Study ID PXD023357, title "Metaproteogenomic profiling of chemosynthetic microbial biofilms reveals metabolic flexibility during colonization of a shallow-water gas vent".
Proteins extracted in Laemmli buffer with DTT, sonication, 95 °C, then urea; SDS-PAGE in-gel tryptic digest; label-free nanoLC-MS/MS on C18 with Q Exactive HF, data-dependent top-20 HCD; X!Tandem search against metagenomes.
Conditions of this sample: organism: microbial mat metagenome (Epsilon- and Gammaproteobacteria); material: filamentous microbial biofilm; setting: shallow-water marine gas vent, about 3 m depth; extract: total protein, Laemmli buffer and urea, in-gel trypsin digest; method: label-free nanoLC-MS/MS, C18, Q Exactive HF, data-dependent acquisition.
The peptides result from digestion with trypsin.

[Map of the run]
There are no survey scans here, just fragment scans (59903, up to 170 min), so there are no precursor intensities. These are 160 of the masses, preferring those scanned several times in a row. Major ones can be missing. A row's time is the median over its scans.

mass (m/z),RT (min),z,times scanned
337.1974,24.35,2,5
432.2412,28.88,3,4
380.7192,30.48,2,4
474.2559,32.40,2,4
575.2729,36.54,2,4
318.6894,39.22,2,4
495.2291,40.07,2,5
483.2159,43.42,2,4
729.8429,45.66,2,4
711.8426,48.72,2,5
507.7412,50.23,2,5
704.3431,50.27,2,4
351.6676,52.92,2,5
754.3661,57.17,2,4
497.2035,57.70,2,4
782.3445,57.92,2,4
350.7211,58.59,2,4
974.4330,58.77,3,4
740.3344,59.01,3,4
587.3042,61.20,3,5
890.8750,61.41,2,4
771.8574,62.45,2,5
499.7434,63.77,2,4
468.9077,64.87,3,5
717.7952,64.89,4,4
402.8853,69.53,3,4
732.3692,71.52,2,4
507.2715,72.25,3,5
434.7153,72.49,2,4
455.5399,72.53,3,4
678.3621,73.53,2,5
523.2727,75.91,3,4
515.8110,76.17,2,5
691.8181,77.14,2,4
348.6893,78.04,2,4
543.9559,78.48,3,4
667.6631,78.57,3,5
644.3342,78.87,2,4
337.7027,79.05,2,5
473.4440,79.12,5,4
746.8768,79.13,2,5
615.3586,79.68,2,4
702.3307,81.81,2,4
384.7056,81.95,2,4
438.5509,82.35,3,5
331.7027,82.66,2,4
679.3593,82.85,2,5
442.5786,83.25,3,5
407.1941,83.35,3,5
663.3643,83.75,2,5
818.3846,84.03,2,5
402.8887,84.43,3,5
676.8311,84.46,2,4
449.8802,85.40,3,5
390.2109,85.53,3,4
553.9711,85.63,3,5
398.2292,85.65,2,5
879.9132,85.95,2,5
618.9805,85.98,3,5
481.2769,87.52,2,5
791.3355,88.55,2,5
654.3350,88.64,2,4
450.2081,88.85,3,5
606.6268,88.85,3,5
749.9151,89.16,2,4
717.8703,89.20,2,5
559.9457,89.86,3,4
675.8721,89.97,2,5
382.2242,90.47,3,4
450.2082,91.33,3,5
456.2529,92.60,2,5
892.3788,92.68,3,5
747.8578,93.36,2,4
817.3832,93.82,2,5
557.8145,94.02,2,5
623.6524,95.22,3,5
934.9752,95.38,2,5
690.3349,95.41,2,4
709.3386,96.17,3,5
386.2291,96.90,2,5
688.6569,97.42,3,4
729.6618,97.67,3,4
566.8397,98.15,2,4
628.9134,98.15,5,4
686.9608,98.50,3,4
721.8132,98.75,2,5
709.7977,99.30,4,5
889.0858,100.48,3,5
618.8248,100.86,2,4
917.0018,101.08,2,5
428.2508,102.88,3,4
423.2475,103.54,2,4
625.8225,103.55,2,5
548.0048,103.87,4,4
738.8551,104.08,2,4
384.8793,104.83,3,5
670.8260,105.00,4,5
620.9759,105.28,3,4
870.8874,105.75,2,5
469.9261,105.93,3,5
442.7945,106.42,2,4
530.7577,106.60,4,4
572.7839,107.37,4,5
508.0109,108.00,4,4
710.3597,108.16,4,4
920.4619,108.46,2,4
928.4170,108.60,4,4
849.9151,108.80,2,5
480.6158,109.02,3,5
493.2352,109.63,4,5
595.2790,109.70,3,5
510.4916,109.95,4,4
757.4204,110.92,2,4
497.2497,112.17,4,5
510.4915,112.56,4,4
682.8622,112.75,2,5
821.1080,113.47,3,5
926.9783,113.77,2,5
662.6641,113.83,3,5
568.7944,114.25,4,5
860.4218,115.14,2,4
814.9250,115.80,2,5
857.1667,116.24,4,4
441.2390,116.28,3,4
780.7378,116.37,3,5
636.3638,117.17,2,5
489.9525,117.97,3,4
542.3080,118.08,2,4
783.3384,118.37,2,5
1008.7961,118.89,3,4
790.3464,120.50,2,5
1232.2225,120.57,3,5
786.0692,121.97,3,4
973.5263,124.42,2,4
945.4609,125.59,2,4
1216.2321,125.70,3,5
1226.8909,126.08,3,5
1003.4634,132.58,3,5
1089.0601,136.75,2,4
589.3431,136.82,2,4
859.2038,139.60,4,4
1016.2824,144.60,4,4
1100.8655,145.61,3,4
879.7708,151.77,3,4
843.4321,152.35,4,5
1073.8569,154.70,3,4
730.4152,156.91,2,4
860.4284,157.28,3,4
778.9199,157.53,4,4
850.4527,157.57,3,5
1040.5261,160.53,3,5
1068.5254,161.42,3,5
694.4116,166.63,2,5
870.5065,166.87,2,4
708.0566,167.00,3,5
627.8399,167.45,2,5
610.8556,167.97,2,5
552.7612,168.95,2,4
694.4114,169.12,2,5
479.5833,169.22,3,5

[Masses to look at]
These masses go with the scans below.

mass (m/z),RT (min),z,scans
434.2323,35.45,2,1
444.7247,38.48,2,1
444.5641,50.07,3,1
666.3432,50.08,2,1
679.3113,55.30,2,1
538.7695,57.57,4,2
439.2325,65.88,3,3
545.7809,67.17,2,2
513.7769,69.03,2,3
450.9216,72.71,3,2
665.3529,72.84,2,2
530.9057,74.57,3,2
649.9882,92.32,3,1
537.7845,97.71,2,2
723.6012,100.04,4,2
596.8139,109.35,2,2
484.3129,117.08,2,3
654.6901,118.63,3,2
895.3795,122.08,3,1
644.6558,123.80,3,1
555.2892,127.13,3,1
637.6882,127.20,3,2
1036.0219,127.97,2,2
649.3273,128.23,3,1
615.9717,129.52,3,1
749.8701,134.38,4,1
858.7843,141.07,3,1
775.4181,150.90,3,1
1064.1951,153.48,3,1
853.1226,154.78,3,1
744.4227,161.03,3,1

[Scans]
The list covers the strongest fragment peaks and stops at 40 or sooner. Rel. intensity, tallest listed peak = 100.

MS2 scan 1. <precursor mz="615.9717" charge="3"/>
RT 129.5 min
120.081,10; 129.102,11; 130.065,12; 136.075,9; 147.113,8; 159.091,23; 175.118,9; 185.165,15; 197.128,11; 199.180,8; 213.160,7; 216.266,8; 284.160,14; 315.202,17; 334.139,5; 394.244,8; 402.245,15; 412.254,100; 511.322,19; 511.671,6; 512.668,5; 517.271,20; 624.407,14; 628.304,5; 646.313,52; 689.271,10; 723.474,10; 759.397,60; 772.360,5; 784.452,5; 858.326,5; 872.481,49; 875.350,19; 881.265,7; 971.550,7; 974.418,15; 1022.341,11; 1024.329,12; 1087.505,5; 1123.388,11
Leading candidate: DSKN(+0.98)DQWVILEDNLR (80%) / DSKNDQ(+0.98)WVILEDNLR (20%)
Too few site-determining ions to place the modification firmly.
Peak identities for the first candidate: y6 = 759.397, y5 = 646.313, y7 = 872.481, immonium W = 159.091, y4 = 517.271, b7 = 875.350, y3 = 402.245, internal-VI-CO = 185.165, b8 = 974.418, b6 = 689.271, y1 = 175.118, internal-VI = 213.160, y8 = 971.550, y5-H2O = 628.304, b7-NH3 = 858.326, b9 = 1087.505

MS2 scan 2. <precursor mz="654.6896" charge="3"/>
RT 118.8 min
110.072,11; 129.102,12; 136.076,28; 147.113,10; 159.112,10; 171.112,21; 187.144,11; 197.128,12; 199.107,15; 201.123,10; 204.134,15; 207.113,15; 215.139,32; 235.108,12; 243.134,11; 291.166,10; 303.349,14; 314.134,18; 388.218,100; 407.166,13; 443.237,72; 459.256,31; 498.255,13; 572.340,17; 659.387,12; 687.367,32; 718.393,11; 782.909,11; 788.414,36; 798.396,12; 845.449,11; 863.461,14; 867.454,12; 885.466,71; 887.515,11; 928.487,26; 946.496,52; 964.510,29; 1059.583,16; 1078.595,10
Leading candidate: ELVALHGE(+14.02)TIPTDIAPSGK (45%) / E(+14.02)LVALHGETIPTDIAPSGK (20%) / other (35%)
Too few site-determining ions to place the modification firmly.
Peak identities for the first candidate: y4 = 388.218, y9++ = 443.237, y9 = 885.466, b9-H2O = 946.496, y8 = 788.414, a2 = 215.139, y7 = 687.367, y5 = 459.256, b9 = 964.510, internal-VA = 171.112, internal-PTD = 314.134, y6 = 572.340, b10-H2O = 1059.583, internal-PT = 199.107, y2 = 204.134, b8 = 863.461, internal-PTDIA = 498.255, y9-H2O = 867.454, y1-H2O = 129.102, b8-H2O = 845.449, immonium H = 110.072, b2 = 243.134, y3 = 291.166, y1 = 147.113

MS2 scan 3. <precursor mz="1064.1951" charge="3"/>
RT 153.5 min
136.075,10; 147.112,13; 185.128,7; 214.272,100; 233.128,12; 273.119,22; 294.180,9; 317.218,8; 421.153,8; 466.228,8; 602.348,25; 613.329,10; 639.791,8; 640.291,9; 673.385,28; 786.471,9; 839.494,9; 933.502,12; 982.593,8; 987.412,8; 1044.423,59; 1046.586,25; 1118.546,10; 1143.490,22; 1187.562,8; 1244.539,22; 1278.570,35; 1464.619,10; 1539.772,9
Leading candidate: IETRFPDSTAC(+57.02)PYLC(+57.02)FSVLM(+15.99)LAGLDGIK (90%)
Peak identities: b11 = 1278.570, y7 = 673.385, y10 = 1046.586, y6 = 602.348, y1 = 147.112, y9 = 933.502, immonium Y = 136.075, b10 = 1118.546, b11++ 13C = 640.291, y8 = 786.471, y14 = 1539.772, y3 = 317.218, b11++ = 639.791, y10-CH4SO = 982.593, internal-C(+57.02)PY = 421.153

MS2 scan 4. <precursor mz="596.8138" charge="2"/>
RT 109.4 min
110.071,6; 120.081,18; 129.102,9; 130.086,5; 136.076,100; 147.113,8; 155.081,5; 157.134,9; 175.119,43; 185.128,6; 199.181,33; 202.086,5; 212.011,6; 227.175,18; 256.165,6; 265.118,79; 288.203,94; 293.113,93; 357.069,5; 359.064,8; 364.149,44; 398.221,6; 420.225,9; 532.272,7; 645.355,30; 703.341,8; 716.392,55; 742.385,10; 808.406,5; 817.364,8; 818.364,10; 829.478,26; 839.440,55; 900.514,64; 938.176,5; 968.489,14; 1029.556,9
Leading candidate: YEALAIEDIR (99%)
Peak identities: immonium Y = 136.076, y2 = 288.203, b2 = 293.113, a2 = 265.118, y8 = 900.514, y6 = 716.392, b3 = 364.149, y1 = 175.119, y5 = 645.355, y7 = 829.478, y9 = 1029.556, internal-AL-CO = 157.134, y4 = 532.272, internal-ALA = 256.165, internal-AL = 185.128

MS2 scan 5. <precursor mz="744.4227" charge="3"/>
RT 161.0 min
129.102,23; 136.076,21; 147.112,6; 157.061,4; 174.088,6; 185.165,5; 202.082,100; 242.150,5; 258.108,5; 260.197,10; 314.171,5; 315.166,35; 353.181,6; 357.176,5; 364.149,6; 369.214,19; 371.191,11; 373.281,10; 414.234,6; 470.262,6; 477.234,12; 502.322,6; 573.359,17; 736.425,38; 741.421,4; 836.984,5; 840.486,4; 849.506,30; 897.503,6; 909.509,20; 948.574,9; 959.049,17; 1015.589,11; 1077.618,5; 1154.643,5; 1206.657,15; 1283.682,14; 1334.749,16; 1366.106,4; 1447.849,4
Leading candidate: SNLIEQLVKEEIIYADLLK (99%)
Peak identities: b2 = 202.082, b3 = 315.166, y1-H2O = 129.102, immonium Y = 136.076, y16++ = 959.049, y11 = 1334.749, y10 = 1206.657, b11 = 1283.682, y17++ = 1015.589, internal-IEQ = 371.191, y2 = 260.197, y3 = 373.281, y8 = 948.574, internal-IEQ-H2O = 353.181, y1 = 147.112, internal-NLIE = 470.262, b8 = 897.503, a2 = 174.088, b10 = 1154.643, y9 = 1077.618, internal-EQ = 258.108, internal-QL = 242.150

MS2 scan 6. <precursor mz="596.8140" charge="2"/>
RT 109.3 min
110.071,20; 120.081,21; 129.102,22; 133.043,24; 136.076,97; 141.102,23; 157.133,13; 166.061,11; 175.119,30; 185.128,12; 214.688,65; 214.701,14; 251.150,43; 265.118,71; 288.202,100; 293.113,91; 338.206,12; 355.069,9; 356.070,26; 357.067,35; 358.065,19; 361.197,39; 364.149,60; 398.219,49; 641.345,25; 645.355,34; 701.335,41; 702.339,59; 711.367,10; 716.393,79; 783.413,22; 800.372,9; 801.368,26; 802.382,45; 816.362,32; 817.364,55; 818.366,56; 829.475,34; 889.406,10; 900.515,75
Same precursor as scan 4 and at about the same time. The peaks in common include that scan's b2, b3, y1, y2, y5, y6, y7 and y8.
Leading candidate: YEALAIEDIR (99%)
Peak identities: y2 = 288.202, immonium Y = 136.076, b2 = 293.113, y6 = 716.393, y8 = 900.515, a2 = 265.118, b3 = 364.149, y5 = 645.355, y7 = 829.475, y1 = 175.119, internal-AL-CO = 157.133, internal-AL = 185.128

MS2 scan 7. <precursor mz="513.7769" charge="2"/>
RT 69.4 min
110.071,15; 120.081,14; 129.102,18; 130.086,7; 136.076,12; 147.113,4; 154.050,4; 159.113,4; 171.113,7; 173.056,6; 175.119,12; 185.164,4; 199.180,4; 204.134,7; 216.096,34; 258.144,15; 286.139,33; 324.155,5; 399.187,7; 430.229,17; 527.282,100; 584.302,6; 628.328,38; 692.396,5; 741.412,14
Leading candidate: DGILTPPEGK (99%)
Peak identities: y5 = 527.282, y6 = 628.328, b3 = 286.139, y1-H2O = 129.102, y4 = 430.229, a3 = 258.144, y7 = 741.412, y2 = 204.134, y1-NH3 = 130.086, internal-GI = 171.113, b2 = 173.056, internal-PPE = 324.155, y1 = 147.113

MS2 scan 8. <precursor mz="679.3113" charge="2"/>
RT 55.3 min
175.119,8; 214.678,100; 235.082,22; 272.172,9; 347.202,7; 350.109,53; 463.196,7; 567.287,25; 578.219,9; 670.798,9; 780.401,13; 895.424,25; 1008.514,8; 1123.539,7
Leading candidate: HN(-17.03)DLDNVGYTAR (75%) / other (25%)
Peak identities: b3 = 350.109, y5 = 567.287, y8 = 895.424, b2 = 235.082, y7 = 780.401, prec-NH3++ = 670.798, b5 = 578.219, y1 = 175.119, y9 = 1008.514, y10 = 1123.539, b4 = 463.196, y3 = 347.202

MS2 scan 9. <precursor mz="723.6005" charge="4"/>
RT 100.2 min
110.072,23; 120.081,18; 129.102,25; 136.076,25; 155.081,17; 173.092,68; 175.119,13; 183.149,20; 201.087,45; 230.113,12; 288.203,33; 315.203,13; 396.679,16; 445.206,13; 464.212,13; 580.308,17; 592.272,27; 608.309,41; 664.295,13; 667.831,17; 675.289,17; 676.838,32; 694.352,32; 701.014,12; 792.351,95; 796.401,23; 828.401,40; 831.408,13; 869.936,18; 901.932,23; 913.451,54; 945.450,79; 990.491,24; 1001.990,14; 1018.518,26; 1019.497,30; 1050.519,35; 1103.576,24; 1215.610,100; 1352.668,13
Leading candidate: AEGENYKPLSFGM(+15.99)VHPVSTHNYELR (99%)
Peak identities: y10 = 1215.610, b7 = 792.351, y16++ = 945.450, a2 = 173.092, y16-CH4SO++ = 913.451, b2 = 201.087, y10++ = 608.309, y14++ = 828.401, y18++ = 1050.519, y2 = 288.203, y11++ = 676.838, y5 = 694.352, y8 = 1019.497, y18-CH4SO++ = 1018.518, immonium Y = 136.076, immonium H = 110.072, y14-CH4SO++ = 796.401, y15++ = 901.932, immonium F = 120.081, y15-CH4SO++ = 869.936, y11-H2O++ = 667.831, y4 = 580.308, b7++ = 396.679, y17++ = 1001.990, y1 = 175.119, b8++ = 445.206, y6 = 831.408, y11 = 1352.668, a3 = 230.113

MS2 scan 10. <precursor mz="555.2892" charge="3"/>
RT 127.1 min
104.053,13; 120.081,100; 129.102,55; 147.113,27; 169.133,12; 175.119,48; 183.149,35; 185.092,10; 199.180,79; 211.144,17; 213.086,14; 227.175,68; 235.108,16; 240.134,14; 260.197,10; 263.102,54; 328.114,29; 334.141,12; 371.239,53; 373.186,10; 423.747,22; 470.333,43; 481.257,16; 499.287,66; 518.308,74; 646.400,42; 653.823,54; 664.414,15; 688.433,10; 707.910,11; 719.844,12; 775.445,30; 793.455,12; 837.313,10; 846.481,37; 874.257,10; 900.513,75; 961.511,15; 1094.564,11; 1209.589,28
Leading candidate: IIMPDDWEGHPLLK (99%)
Peak identities: a2 = 199.180, b2 = 227.175, y1-H2O = 129.102, y11++ = 653.823, y4 = 470.333, y7-H2O = 775.445, internal-PDD = 328.114, y10 = 1209.589, y1 = 147.113, y6 = 664.414, immonium M = 104.053, y7 = 793.455, y9 = 1094.564, y2 = 260.197

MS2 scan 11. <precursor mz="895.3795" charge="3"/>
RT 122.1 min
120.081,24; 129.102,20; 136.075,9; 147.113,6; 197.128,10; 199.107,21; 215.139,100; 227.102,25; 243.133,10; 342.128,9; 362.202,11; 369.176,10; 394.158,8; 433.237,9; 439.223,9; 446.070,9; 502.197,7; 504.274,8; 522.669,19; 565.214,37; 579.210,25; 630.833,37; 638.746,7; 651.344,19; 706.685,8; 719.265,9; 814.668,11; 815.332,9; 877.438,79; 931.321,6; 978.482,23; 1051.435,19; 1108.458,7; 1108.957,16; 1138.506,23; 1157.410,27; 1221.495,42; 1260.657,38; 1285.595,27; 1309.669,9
Leading candidate: EIPEDGMC(+57.02)HC(+57.02)GIFC(+57.02)TPEFAASQK (99%)
Peak identities: a2 = 215.139, y8 = 877.438, y21++ = 1221.495, y11 = 1285.595, internal-PE = 227.102, immonium F = 120.081, y10 = 1138.506, y9 = 978.482, internal-TP = 199.107, y1-H2O = 129.102, y6 = 651.344, y19++ 13C = 1108.957, y3 = 362.202, y21+++ = 814.668, b2 = 243.133, y8++ = 439.223, y4 = 433.237, internal-PED = 342.128, y5 = 504.274, y19++ = 1108.458, y1 = 147.113

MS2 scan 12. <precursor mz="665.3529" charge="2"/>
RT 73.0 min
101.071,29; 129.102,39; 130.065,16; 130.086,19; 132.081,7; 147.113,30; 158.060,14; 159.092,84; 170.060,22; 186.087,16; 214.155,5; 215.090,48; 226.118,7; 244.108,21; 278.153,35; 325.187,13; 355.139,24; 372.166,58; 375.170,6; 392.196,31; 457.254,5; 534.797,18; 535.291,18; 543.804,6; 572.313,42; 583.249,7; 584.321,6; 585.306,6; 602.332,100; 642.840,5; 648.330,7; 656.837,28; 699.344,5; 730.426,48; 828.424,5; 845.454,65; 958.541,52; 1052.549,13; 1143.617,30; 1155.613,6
Leading candidate: unassigned

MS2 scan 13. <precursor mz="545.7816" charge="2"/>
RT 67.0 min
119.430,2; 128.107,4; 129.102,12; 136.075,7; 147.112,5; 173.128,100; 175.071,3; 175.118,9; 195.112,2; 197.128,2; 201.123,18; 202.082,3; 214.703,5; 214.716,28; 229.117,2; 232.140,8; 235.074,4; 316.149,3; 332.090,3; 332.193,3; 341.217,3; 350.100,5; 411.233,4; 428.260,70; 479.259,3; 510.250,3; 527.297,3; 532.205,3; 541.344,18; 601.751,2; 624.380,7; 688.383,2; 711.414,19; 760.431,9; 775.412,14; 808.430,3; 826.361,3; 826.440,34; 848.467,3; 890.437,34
Leading candidate: SIDSM(+15.99)IPVGR (99%)
Peak identities: a2 = 173.128, y4 = 428.260, y8 = 890.437, y8-CH4SO = 826.440, y7-CH4SO = 711.414, y5 = 541.344, b2 = 201.123, y7 = 775.412, y1 = 175.118, y2 = 232.140, y6-CH4SO = 624.380, internal-DSM(+15.99) = 350.100, y4-NH3 = 411.233, internal-SM(+15.99) = 235.074, internal-DSM(+15.99)-H2O = 332.090, b3 = 316.149, b5-H2O = 532.205, y6 = 688.383, internal-PV = 197.128, internal-ID = 229.117

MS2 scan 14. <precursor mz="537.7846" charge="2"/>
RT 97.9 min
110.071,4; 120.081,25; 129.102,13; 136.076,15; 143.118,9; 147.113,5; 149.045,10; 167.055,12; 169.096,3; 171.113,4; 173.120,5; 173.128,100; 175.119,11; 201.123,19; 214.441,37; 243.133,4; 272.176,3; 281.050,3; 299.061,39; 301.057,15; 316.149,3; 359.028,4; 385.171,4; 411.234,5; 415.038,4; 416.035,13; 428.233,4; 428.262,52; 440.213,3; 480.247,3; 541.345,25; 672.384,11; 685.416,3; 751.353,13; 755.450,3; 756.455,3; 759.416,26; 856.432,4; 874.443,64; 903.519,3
Relative to scan 13, the neutral mass is about 15.99 Da lighter. Shared peaks include scan 13's b2, b3, y1, y4 and y5. Moved by the same mass: that scan's y6 to 672.384, y7 to 759.416, y8 to 874.443.
Leading candidate: SIDSMIPVGR (99%)
Peak identities: a2 = 173.128, y8 = 874.443, y4 = 428.262, y7 = 759.416, y5 = 541.345, b2 = 201.123, y6 = 672.384, y1 = 175.119, y4-NH3 = 411.234, y8-H2O = 856.432, b4-H2O = 385.171, b3 = 316.149

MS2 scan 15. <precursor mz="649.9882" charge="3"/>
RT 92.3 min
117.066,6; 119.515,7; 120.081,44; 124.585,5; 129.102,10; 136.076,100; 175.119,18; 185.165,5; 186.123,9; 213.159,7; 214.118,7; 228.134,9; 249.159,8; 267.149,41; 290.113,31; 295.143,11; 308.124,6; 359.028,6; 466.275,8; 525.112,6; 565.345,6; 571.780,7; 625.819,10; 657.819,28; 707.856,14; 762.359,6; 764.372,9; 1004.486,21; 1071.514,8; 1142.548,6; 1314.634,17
Leading candidate: GSYLNVTAATM(+15.99)EEVYKR (99%)
Peak identities: immonium Y = 136.076, b3-H2O = 290.113, y11++ = 657.819, y1 = 175.119, y11 = 1314.634, y11-CH4SO++ = 625.819, internal-NV-CO = 186.123, y13++ = 764.372, internal-LN = 228.134, y3 = 466.275, y8 = 1071.514, internal-NV = 214.118, y9++ = 571.780, b3 = 308.124, y9 = 1142.548, y4 = 565.345, a2 = 117.066

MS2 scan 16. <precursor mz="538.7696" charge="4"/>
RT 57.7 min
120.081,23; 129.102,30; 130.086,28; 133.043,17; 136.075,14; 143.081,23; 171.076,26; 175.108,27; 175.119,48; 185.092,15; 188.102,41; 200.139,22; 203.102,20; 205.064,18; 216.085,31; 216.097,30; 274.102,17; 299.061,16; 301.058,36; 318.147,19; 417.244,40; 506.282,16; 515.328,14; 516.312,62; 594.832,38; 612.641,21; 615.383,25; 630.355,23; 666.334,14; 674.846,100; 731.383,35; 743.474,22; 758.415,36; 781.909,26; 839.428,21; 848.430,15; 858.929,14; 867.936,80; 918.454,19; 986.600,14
Leading candidate: NTTTGDTLC(+57.02)SDKDKVVLER (99%)
Peak identities: y11++ = 674.846, y15++ = 867.936, y4 = 516.312, y1 = 175.119, a2 = 188.102, y3 = 417.244, y10++ = 594.832, y12++ = 731.383, b2 = 216.097, internal-TT-CO = 175.108, y13++ = 781.909, y5 = 615.383, y6 = 743.474, y16+++ = 612.641, y14++ = 839.428, internal-TT = 203.102, y16++ = 918.454, immonium C(cam) = 133.043, internal-TGD = 274.102, internal-TT-H2O = 185.092, y11-NH3++ = 666.334, y15-H2O++ = 858.929, y8 = 986.600

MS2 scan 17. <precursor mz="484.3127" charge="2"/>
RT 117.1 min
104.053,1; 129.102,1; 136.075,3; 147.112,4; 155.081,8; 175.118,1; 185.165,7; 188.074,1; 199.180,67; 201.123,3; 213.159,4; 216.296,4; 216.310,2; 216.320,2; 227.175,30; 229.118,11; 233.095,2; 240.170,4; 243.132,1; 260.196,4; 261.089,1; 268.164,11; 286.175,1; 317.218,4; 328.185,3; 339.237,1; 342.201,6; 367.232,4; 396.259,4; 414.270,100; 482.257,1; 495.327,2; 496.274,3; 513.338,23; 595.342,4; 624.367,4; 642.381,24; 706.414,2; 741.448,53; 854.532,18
Leading candidate: ILVEVPGIK (99%)
Peak identities: y4 = 414.270, a2 = 199.180, y7 = 741.448, b2 = 227.175, y6 = 642.381, y5 = 513.338, y8 = 854.532, internal-VE = 229.118, internal-PGI = 268.164, internal-PG = 155.081, internal-LV-CO = 185.165, internal-LVE = 342.201, y2 = 260.196, y4-H2O = 396.259, internal-LV = 213.159, y3 = 317.218, internal-VPGI = 367.232, y6-H2O = 624.367, y1 = 147.112, internal-VE-CO = 201.123, internal-VEV = 328.185, y1-H2O = 129.102

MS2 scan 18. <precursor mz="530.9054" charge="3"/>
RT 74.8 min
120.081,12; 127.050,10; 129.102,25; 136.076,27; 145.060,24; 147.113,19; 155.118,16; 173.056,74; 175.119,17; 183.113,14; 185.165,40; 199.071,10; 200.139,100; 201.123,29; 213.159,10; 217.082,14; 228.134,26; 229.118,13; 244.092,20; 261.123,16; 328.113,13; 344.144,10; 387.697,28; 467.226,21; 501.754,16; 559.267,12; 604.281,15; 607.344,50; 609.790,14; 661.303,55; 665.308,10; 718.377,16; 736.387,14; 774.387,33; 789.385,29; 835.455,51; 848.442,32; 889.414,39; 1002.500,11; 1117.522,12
Leading candidate: DGAETDLDLGHYER (90%) / DGAETDLDIGHYER (10%)
These differ only by I and L, which have the same mass.
Peak identities for the first candidate: b2 = 173.056, y5 = 661.303, y7 = 889.414, y6 = 774.387, internal-DL-CO = 201.123, y6++ = 387.697, immonium Y = 136.076, a2 = 145.060, y3 = 467.226, b3 = 244.092, y1 = 175.119, y8++ = 501.754, y4 = 604.281, y10++ = 609.790, internal-TD = 217.082, internal-DL = 229.118, y9++ = 559.267, y9 = 1117.522, y8 = 1002.500, internal-TD-H2O = 199.071, internal-DLD = 344.144, y11-H2O++ = 665.308

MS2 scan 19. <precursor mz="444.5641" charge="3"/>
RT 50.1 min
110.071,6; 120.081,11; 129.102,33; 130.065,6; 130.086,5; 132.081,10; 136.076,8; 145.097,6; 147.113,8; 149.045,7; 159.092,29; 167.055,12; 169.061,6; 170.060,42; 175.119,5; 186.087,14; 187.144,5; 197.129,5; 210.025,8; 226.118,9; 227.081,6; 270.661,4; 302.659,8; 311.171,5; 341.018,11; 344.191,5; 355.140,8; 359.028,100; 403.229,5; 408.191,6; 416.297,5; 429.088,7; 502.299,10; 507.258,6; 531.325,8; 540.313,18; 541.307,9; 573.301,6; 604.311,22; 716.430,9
Leading candidate: WGQLDKPVNM(+15.99)K (99%)
Peak identities: y1-H2O = 129.102, immonium W = 159.092, y5 = 604.311, y5-CH4SO = 540.313, y10-CH4SO++ = 541.307, b3-NH3 = 355.140, y5++ = 302.659, y1 = 147.113, y10++ = 573.301, y4 = 507.258, y3 = 408.191, y3-CH4SO = 344.191, y1-NH3 = 130.086, y5-CH4SO++ = 270.661

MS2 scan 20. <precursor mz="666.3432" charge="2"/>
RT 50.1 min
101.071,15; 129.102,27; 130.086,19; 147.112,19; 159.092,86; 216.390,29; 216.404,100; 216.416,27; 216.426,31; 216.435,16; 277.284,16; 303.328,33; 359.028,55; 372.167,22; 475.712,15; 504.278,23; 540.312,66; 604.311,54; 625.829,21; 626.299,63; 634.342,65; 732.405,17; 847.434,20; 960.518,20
Leading candidate: WGQLDKPVNM(+15.99)K (99%)
Peak identities: immonium W = 159.092, y5-CH4SO = 540.312, prec-CH4SO++ = 634.342, y5 = 604.311, y1-H2O = 129.102, b3 = 372.167, y8 = 960.518, y7 = 847.434, y1 = 147.112, y1-NH3 = 130.086, y6 = 732.405, immonium Q = 101.071

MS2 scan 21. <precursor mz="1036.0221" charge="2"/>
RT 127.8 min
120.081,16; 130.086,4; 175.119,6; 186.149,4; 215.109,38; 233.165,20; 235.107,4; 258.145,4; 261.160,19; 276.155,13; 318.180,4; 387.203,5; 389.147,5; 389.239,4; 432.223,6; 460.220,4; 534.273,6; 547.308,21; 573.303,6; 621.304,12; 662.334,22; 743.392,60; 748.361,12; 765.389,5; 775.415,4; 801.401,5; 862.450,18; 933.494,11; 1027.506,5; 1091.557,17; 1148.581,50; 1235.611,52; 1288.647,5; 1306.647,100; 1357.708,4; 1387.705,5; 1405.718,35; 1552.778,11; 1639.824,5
Leading candidate: FLGNSFVASGGTASLDSAIEK (99%)
Peak identities: y14 = 1306.647, y13 = 1235.611, y12 = 1148.581, y15 = 1405.718, y6 = 662.334, y5 = 547.308, a2 = 233.165, b2 = 261.160, y8 = 862.450, y11 = 1091.557, immonium F = 120.081, y2 = 276.155, b7-NH3 = 748.361, y16 = 1552.778, y9 = 933.494, b4 = 432.223, prec-NH3++ = 1027.506, y14-H2O = 1288.647, y15-H2O = 1387.705, b7 = 765.389, y17 = 1639.824, y7 = 775.415, y2-H2O = 258.145, b3 = 318.180, internal-SF = 235.107, y3 = 389.239, y1-NH3 = 130.086

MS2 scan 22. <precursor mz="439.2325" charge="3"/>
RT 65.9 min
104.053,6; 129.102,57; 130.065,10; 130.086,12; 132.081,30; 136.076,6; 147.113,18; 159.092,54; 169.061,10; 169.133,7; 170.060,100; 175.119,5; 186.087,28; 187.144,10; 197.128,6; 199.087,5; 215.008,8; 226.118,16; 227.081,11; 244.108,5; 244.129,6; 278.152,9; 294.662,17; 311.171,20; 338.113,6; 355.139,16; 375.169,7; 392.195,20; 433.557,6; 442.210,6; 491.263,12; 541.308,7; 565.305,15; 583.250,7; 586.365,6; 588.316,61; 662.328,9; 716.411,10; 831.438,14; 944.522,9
Relative to scan 19, this peptide measures about 15.99 Da lighter. The peaks in common include that scan's y1. Shifted by that mass, divided by the ion's charge: that scan's y3 to 392.195, y4 to 491.263, y5 to 588.316, y5++ to 294.662, y10++ to 565.305.
Leading candidate: WGQLDKPVNMK (99%)
Peak identities: y5 = 588.316, y1-H2O = 129.102, immonium W = 159.092, internal-GQ = 186.087, internal-PVN = 311.171, y3 = 392.195, y1 = 147.113, y5++ = 294.662, b3-NH3 = 355.139, y10++ = 565.305, y7 = 831.438, y1-NH3 = 130.086, y4 = 491.263, y6 = 716.411, y8 = 944.522, y2 = 278.152, y3-NH3 = 375.169, b5-NH3 = 583.250, internal-PV-CO = 169.133, internal-PV = 197.128, prec-NH3+++ = 433.557, immonium M = 104.053, internal-PVNM = 442.210, internal-DK = 244.129, b2 = 244.108

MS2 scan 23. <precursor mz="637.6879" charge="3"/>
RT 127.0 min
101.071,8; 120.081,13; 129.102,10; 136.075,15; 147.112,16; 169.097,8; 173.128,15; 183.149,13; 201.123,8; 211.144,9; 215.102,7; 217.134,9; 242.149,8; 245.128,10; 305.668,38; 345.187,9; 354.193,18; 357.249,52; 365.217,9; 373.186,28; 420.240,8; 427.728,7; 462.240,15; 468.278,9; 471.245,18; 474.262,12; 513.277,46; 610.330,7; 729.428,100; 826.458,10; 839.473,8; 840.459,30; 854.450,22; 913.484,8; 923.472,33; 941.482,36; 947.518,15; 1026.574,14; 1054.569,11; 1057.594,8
Leading candidate: TSRPAPPFSIQPFQPIK (99%)
Peak identities: y6 = 729.428, y3 = 357.249, b5 = 513.277, b6++ = 305.668, b9 = 941.482, b9-H2O = 923.472, y7-NH3 = 840.459, internal-QPF = 373.186, b8 = 854.450, b7++ = 354.193, b9++ = 471.245, y1 = 147.112, b9-H2O++ = 462.240, internal-SI-CO = 173.128, a10 = 1026.574, internal-PI-CO = 183.149, immonium F = 120.081, b10 = 1054.569, a8 = 826.458, internal-PF = 245.128, y1-H2O = 129.102, internal-PI = 211.144, internal-PF-CO = 217.134, b3 = 345.187, y4-NH3 = 468.278, y6++ = 365.217, immonium Q = 101.071, a9 = 913.484, internal-SI = 201.123, y9 = 1057.594, internal-IQ = 242.149, internal-PA = 169.097, b8++ = 427.728, b6 = 610.330

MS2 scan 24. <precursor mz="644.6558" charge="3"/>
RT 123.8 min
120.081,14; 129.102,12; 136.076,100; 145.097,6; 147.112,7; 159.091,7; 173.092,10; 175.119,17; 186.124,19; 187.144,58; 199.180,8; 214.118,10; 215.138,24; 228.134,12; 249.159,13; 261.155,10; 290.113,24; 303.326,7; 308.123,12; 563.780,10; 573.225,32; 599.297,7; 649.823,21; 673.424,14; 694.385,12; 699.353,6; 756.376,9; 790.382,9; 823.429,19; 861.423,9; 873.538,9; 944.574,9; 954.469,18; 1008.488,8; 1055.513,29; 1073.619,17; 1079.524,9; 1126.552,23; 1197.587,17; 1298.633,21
Against scan 15, this peptide measures about 16.00 Da lighter. Shared peaks include scan 15's b3 and y1. Moved by the same mass, divided by the ion's charge: scan 15's y8 to 1055.513, y9 to 1126.552, y9++ to 563.780, y11 to 1298.633, y11++ to 649.823.
Leading candidate: GSYLNVTAATMEEVYKR (99%)
Peak identities: immonium Y = 136.076, y8 = 1055.513, b3-H2O = 290.113, y9 = 1126.552, y11++ = 649.823, y11 = 1298.633, internal-NV-CO = 186.124, y6 = 823.429, y7 = 954.469, y1 = 175.119, y10 = 1197.587, b3 = 308.123, y5 = 694.385, internal-LN = 228.134, internal-NV = 214.118, internal-TA = 173.092, y9++ = 563.780, y13++ = 756.376, y10++ = 599.297, y12++ = 699.353, internal-TA-CO = 145.097

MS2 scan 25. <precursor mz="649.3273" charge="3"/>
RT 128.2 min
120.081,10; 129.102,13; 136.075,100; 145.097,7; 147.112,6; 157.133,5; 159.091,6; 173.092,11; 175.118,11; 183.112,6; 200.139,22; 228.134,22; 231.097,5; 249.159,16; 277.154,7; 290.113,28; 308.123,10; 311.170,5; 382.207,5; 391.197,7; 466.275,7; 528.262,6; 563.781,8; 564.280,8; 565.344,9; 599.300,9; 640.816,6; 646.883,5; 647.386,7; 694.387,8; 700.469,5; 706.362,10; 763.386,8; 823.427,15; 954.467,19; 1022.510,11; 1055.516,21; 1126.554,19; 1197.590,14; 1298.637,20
Leading candidate: unassigned

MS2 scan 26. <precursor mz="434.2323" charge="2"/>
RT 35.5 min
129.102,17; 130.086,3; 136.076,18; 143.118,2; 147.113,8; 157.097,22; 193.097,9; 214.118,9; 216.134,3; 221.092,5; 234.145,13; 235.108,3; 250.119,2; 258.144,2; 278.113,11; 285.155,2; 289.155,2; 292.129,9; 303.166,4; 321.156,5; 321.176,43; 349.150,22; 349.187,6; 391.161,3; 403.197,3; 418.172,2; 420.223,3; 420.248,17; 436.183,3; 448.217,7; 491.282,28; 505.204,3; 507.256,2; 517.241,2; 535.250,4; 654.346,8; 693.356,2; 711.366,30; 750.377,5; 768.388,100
Leading candidate: VGGYAVSSK (99%)
Peak identities: y8 = 768.388, y3 = 321.176, y7 = 711.366, y5 = 491.282, internal-GGYA = 349.150, b2 = 157.097, immonium Y = 136.076, a2 = 129.102, y4 = 420.248, y2 = 234.145, internal-GGY = 278.113, internal-GYA = 292.129, b3 = 214.118, internal-GY-CO = 193.097, y1 = 147.113, y6 = 654.346, b5 = 448.217, internal-GY = 221.092, y8-H2O = 750.377, y3-H2O = 303.166, a5 = 420.223, internal-YA = 235.108, y1-NH3 = 130.086, y2-H2O = 216.134, internal-AVS = 258.144, y7-H2O = 693.356

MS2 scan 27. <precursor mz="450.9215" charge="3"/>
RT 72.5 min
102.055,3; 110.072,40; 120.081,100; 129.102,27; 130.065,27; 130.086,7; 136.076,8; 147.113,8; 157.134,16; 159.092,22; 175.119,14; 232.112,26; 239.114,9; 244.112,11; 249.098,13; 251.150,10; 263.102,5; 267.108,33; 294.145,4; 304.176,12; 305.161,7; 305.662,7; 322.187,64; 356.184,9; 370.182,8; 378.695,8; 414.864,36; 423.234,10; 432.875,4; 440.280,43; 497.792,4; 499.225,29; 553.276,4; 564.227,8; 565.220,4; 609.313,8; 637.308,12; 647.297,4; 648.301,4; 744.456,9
Leading candidate: unassigned

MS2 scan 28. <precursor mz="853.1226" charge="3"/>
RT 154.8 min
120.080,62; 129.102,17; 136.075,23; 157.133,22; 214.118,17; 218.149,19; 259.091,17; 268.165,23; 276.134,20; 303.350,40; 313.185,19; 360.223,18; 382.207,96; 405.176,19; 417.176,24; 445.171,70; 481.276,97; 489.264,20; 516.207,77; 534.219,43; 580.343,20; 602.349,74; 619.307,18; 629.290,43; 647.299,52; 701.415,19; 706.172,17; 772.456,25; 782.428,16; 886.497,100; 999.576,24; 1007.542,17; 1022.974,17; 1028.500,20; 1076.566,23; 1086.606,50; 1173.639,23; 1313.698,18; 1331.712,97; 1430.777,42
Leading candidate: EEGFAIPAVNVVGTSSINAVLEAAAK (99%)
Peak identities: y9 = 886.497, internal-PAVNV = 481.276, y14 = 1331.712, internal-PAVN = 382.207, b5-H2O = 516.207, y6 = 602.349, b4-H2O = 445.171, immonium F = 120.080, b6 = 647.299, y11 = 1086.606, b5 = 534.219, b6-H2O = 629.290, y15 = 1430.777, y8 = 772.456, y10 = 999.576, y12 = 1173.639, internal-PAV = 268.165, internal-GFA = 276.134, y5 = 489.264, b10 = 1028.500, internal-PAVNVV = 580.343, internal-VNV = 313.185, y2 = 218.149, y7 = 701.415, internal-EGFA = 405.176, a6 = 619.307, y14-H2O = 1313.698, y4 = 360.223, b2 = 259.091, internal-VN = 214.118, y1-H2O = 129.102

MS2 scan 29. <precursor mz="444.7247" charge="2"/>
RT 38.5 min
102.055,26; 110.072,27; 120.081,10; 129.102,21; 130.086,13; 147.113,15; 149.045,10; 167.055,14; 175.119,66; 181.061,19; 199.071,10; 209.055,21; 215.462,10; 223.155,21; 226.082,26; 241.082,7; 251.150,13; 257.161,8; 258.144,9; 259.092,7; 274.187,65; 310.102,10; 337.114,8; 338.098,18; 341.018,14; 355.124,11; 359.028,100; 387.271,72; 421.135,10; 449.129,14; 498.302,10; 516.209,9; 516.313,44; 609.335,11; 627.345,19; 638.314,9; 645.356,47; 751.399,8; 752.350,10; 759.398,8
Leading candidate: ENEELVR (99%)
Peak identities: y3 = 387.271, y1 = 175.119, y2 = 274.187, y5 = 645.356, y4 = 516.313, a1 = 102.055, b2-H2O = 226.082, y5-H2O = 627.345, b3-H2O = 355.124, y4-H2O = 498.302, y2-NH3 = 257.161, y6 = 759.398, internal-EE = 259.092, internal-EE-H2O = 241.082

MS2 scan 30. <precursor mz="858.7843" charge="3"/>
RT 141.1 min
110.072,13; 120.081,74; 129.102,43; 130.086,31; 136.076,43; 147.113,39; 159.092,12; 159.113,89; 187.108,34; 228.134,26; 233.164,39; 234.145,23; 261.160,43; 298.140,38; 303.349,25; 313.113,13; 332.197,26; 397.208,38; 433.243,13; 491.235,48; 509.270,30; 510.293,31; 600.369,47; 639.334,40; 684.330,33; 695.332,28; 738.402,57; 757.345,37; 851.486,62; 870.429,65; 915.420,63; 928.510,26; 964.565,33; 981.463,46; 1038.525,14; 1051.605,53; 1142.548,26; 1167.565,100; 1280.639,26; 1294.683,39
Leading candidate: SVPDRSDLPAEINESLIVELYSK (99%)
Peak identities: b11 = 1167.565, a2 = 159.113, b8 = 870.429, y7 = 851.486, y6 = 738.402, y9 = 1051.605, y1-H2O = 129.102, immonium Y = 136.076, y5 = 639.334, y1 = 147.113, y11 = 1294.683, y3 = 397.208, internal-PAE = 298.140, b7 = 757.345, b2 = 187.108, y8 = 964.565, internal-PDRSDL = 684.330, y4 = 510.293, y1-NH3 = 130.086, internal-IN = 228.134, b12 = 1280.639, y2 = 234.145, b10 = 1038.525

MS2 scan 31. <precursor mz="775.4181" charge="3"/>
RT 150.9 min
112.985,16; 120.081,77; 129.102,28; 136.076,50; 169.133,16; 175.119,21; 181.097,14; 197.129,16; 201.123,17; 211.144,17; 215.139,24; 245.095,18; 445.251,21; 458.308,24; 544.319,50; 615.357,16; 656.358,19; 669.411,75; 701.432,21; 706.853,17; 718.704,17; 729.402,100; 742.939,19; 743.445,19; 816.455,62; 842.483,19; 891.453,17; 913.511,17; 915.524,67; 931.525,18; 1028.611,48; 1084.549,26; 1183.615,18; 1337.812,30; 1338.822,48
Leading candidate: M(+15.99)PAFFETFPVILVDKDGIIR (99%)
Peak identities: immonium F = 120.081, y12++ = 669.411, y8 = 915.524, y7 = 816.455, y12 13C = 1338.822, y9 = 1028.611, y12 = 1337.812, y4 = 458.308, y1 = 175.119, y6 = 701.432, y13++ 13C = 743.445, y13++ = 742.939, b2 = 245.095, y16++ = 931.525, internal-PV-CO = 169.133, internal-PV = 197.129, b2-CH4SO = 181.097

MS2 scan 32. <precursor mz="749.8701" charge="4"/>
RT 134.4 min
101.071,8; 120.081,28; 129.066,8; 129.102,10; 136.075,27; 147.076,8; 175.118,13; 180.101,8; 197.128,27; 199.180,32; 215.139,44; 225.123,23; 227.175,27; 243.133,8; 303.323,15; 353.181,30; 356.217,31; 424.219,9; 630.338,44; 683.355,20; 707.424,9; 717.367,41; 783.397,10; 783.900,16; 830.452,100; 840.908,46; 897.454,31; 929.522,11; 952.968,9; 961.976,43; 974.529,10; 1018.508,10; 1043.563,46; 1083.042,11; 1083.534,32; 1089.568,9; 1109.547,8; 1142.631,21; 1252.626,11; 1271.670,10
Leading candidate: TLQ(+0.98)AELLDIDIDC(+57.02)EIYDKNDSLNKR at M+1 (85%) / other (15%)
Peak identities: b2 = 215.139, immonium Y = 136.075, b2-H2O = 197.128, y11++ = 683.355, y1 = 175.118, y10 = 1252.626, y8 = 974.529, y9 = 1089.568

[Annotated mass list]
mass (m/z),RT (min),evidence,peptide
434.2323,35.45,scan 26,VGGYAVSSK
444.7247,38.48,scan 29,ENEELVR
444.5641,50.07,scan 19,WGQLDKPVNM(+15.99)K
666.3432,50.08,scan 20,WGQLDKPVNM(+15.99)K
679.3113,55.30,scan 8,HN(-17.03)DLDNVGYTAR (uncertain)
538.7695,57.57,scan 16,NTTTGDTLC(+57.02)SDKDKVVLER
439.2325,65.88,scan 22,WGQLDKPVNMK
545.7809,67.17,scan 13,SIDSM(+15.99)IPVGR
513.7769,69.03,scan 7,DGILTPPEGK
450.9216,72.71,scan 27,unassigned
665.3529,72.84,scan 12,unassigned
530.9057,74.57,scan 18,DGAETDLDLGHYER
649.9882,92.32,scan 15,GSYLNVTAATM(+15.99)EEVYKR
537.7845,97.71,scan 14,SIDSMIPVGR
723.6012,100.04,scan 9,AEGENYKPLSFGM(+15.99)VHPVSTHNYELR
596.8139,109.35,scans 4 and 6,YEALAIEDIR
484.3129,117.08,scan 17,ILVEVPGIK
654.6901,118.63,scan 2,ELVALHGE(+14.02)TIPTDIAPSGK (only a guess)
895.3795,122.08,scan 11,EIPEDGMC(+57.02)HC(+57.02)GIFC(+57.02)TPEFAASQK
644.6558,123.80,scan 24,GSYLNVTAATMEEVYKR
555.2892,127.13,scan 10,IIMPDDWEGHPLLK
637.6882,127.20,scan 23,TSRPAPPFSIQPFQPIK
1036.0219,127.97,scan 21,FLGNSFVASGGTASLDSAIEK
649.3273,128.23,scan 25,unassigned
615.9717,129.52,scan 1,DSKN(+0.98)DQWVILEDNLR (site uncertain)
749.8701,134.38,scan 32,TLQ(+0.98)AELLDIDIDC(+57.02)EIYDKNDSLNKR at M+1
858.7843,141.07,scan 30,SVPDRSDLPAEINESLIVELYSK
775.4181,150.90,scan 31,M(+15.99)PAFFETFPVILVDKDGIIR
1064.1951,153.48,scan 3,IETRFPDSTAC(+57.02)PYLC(+57.02)FSVLM(+15.99)LAGLDGIK
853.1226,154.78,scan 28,EEGFAIPAVNVVGTSSINAVLEAAAK
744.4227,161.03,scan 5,SNLIEQLVKEEIIYADLLK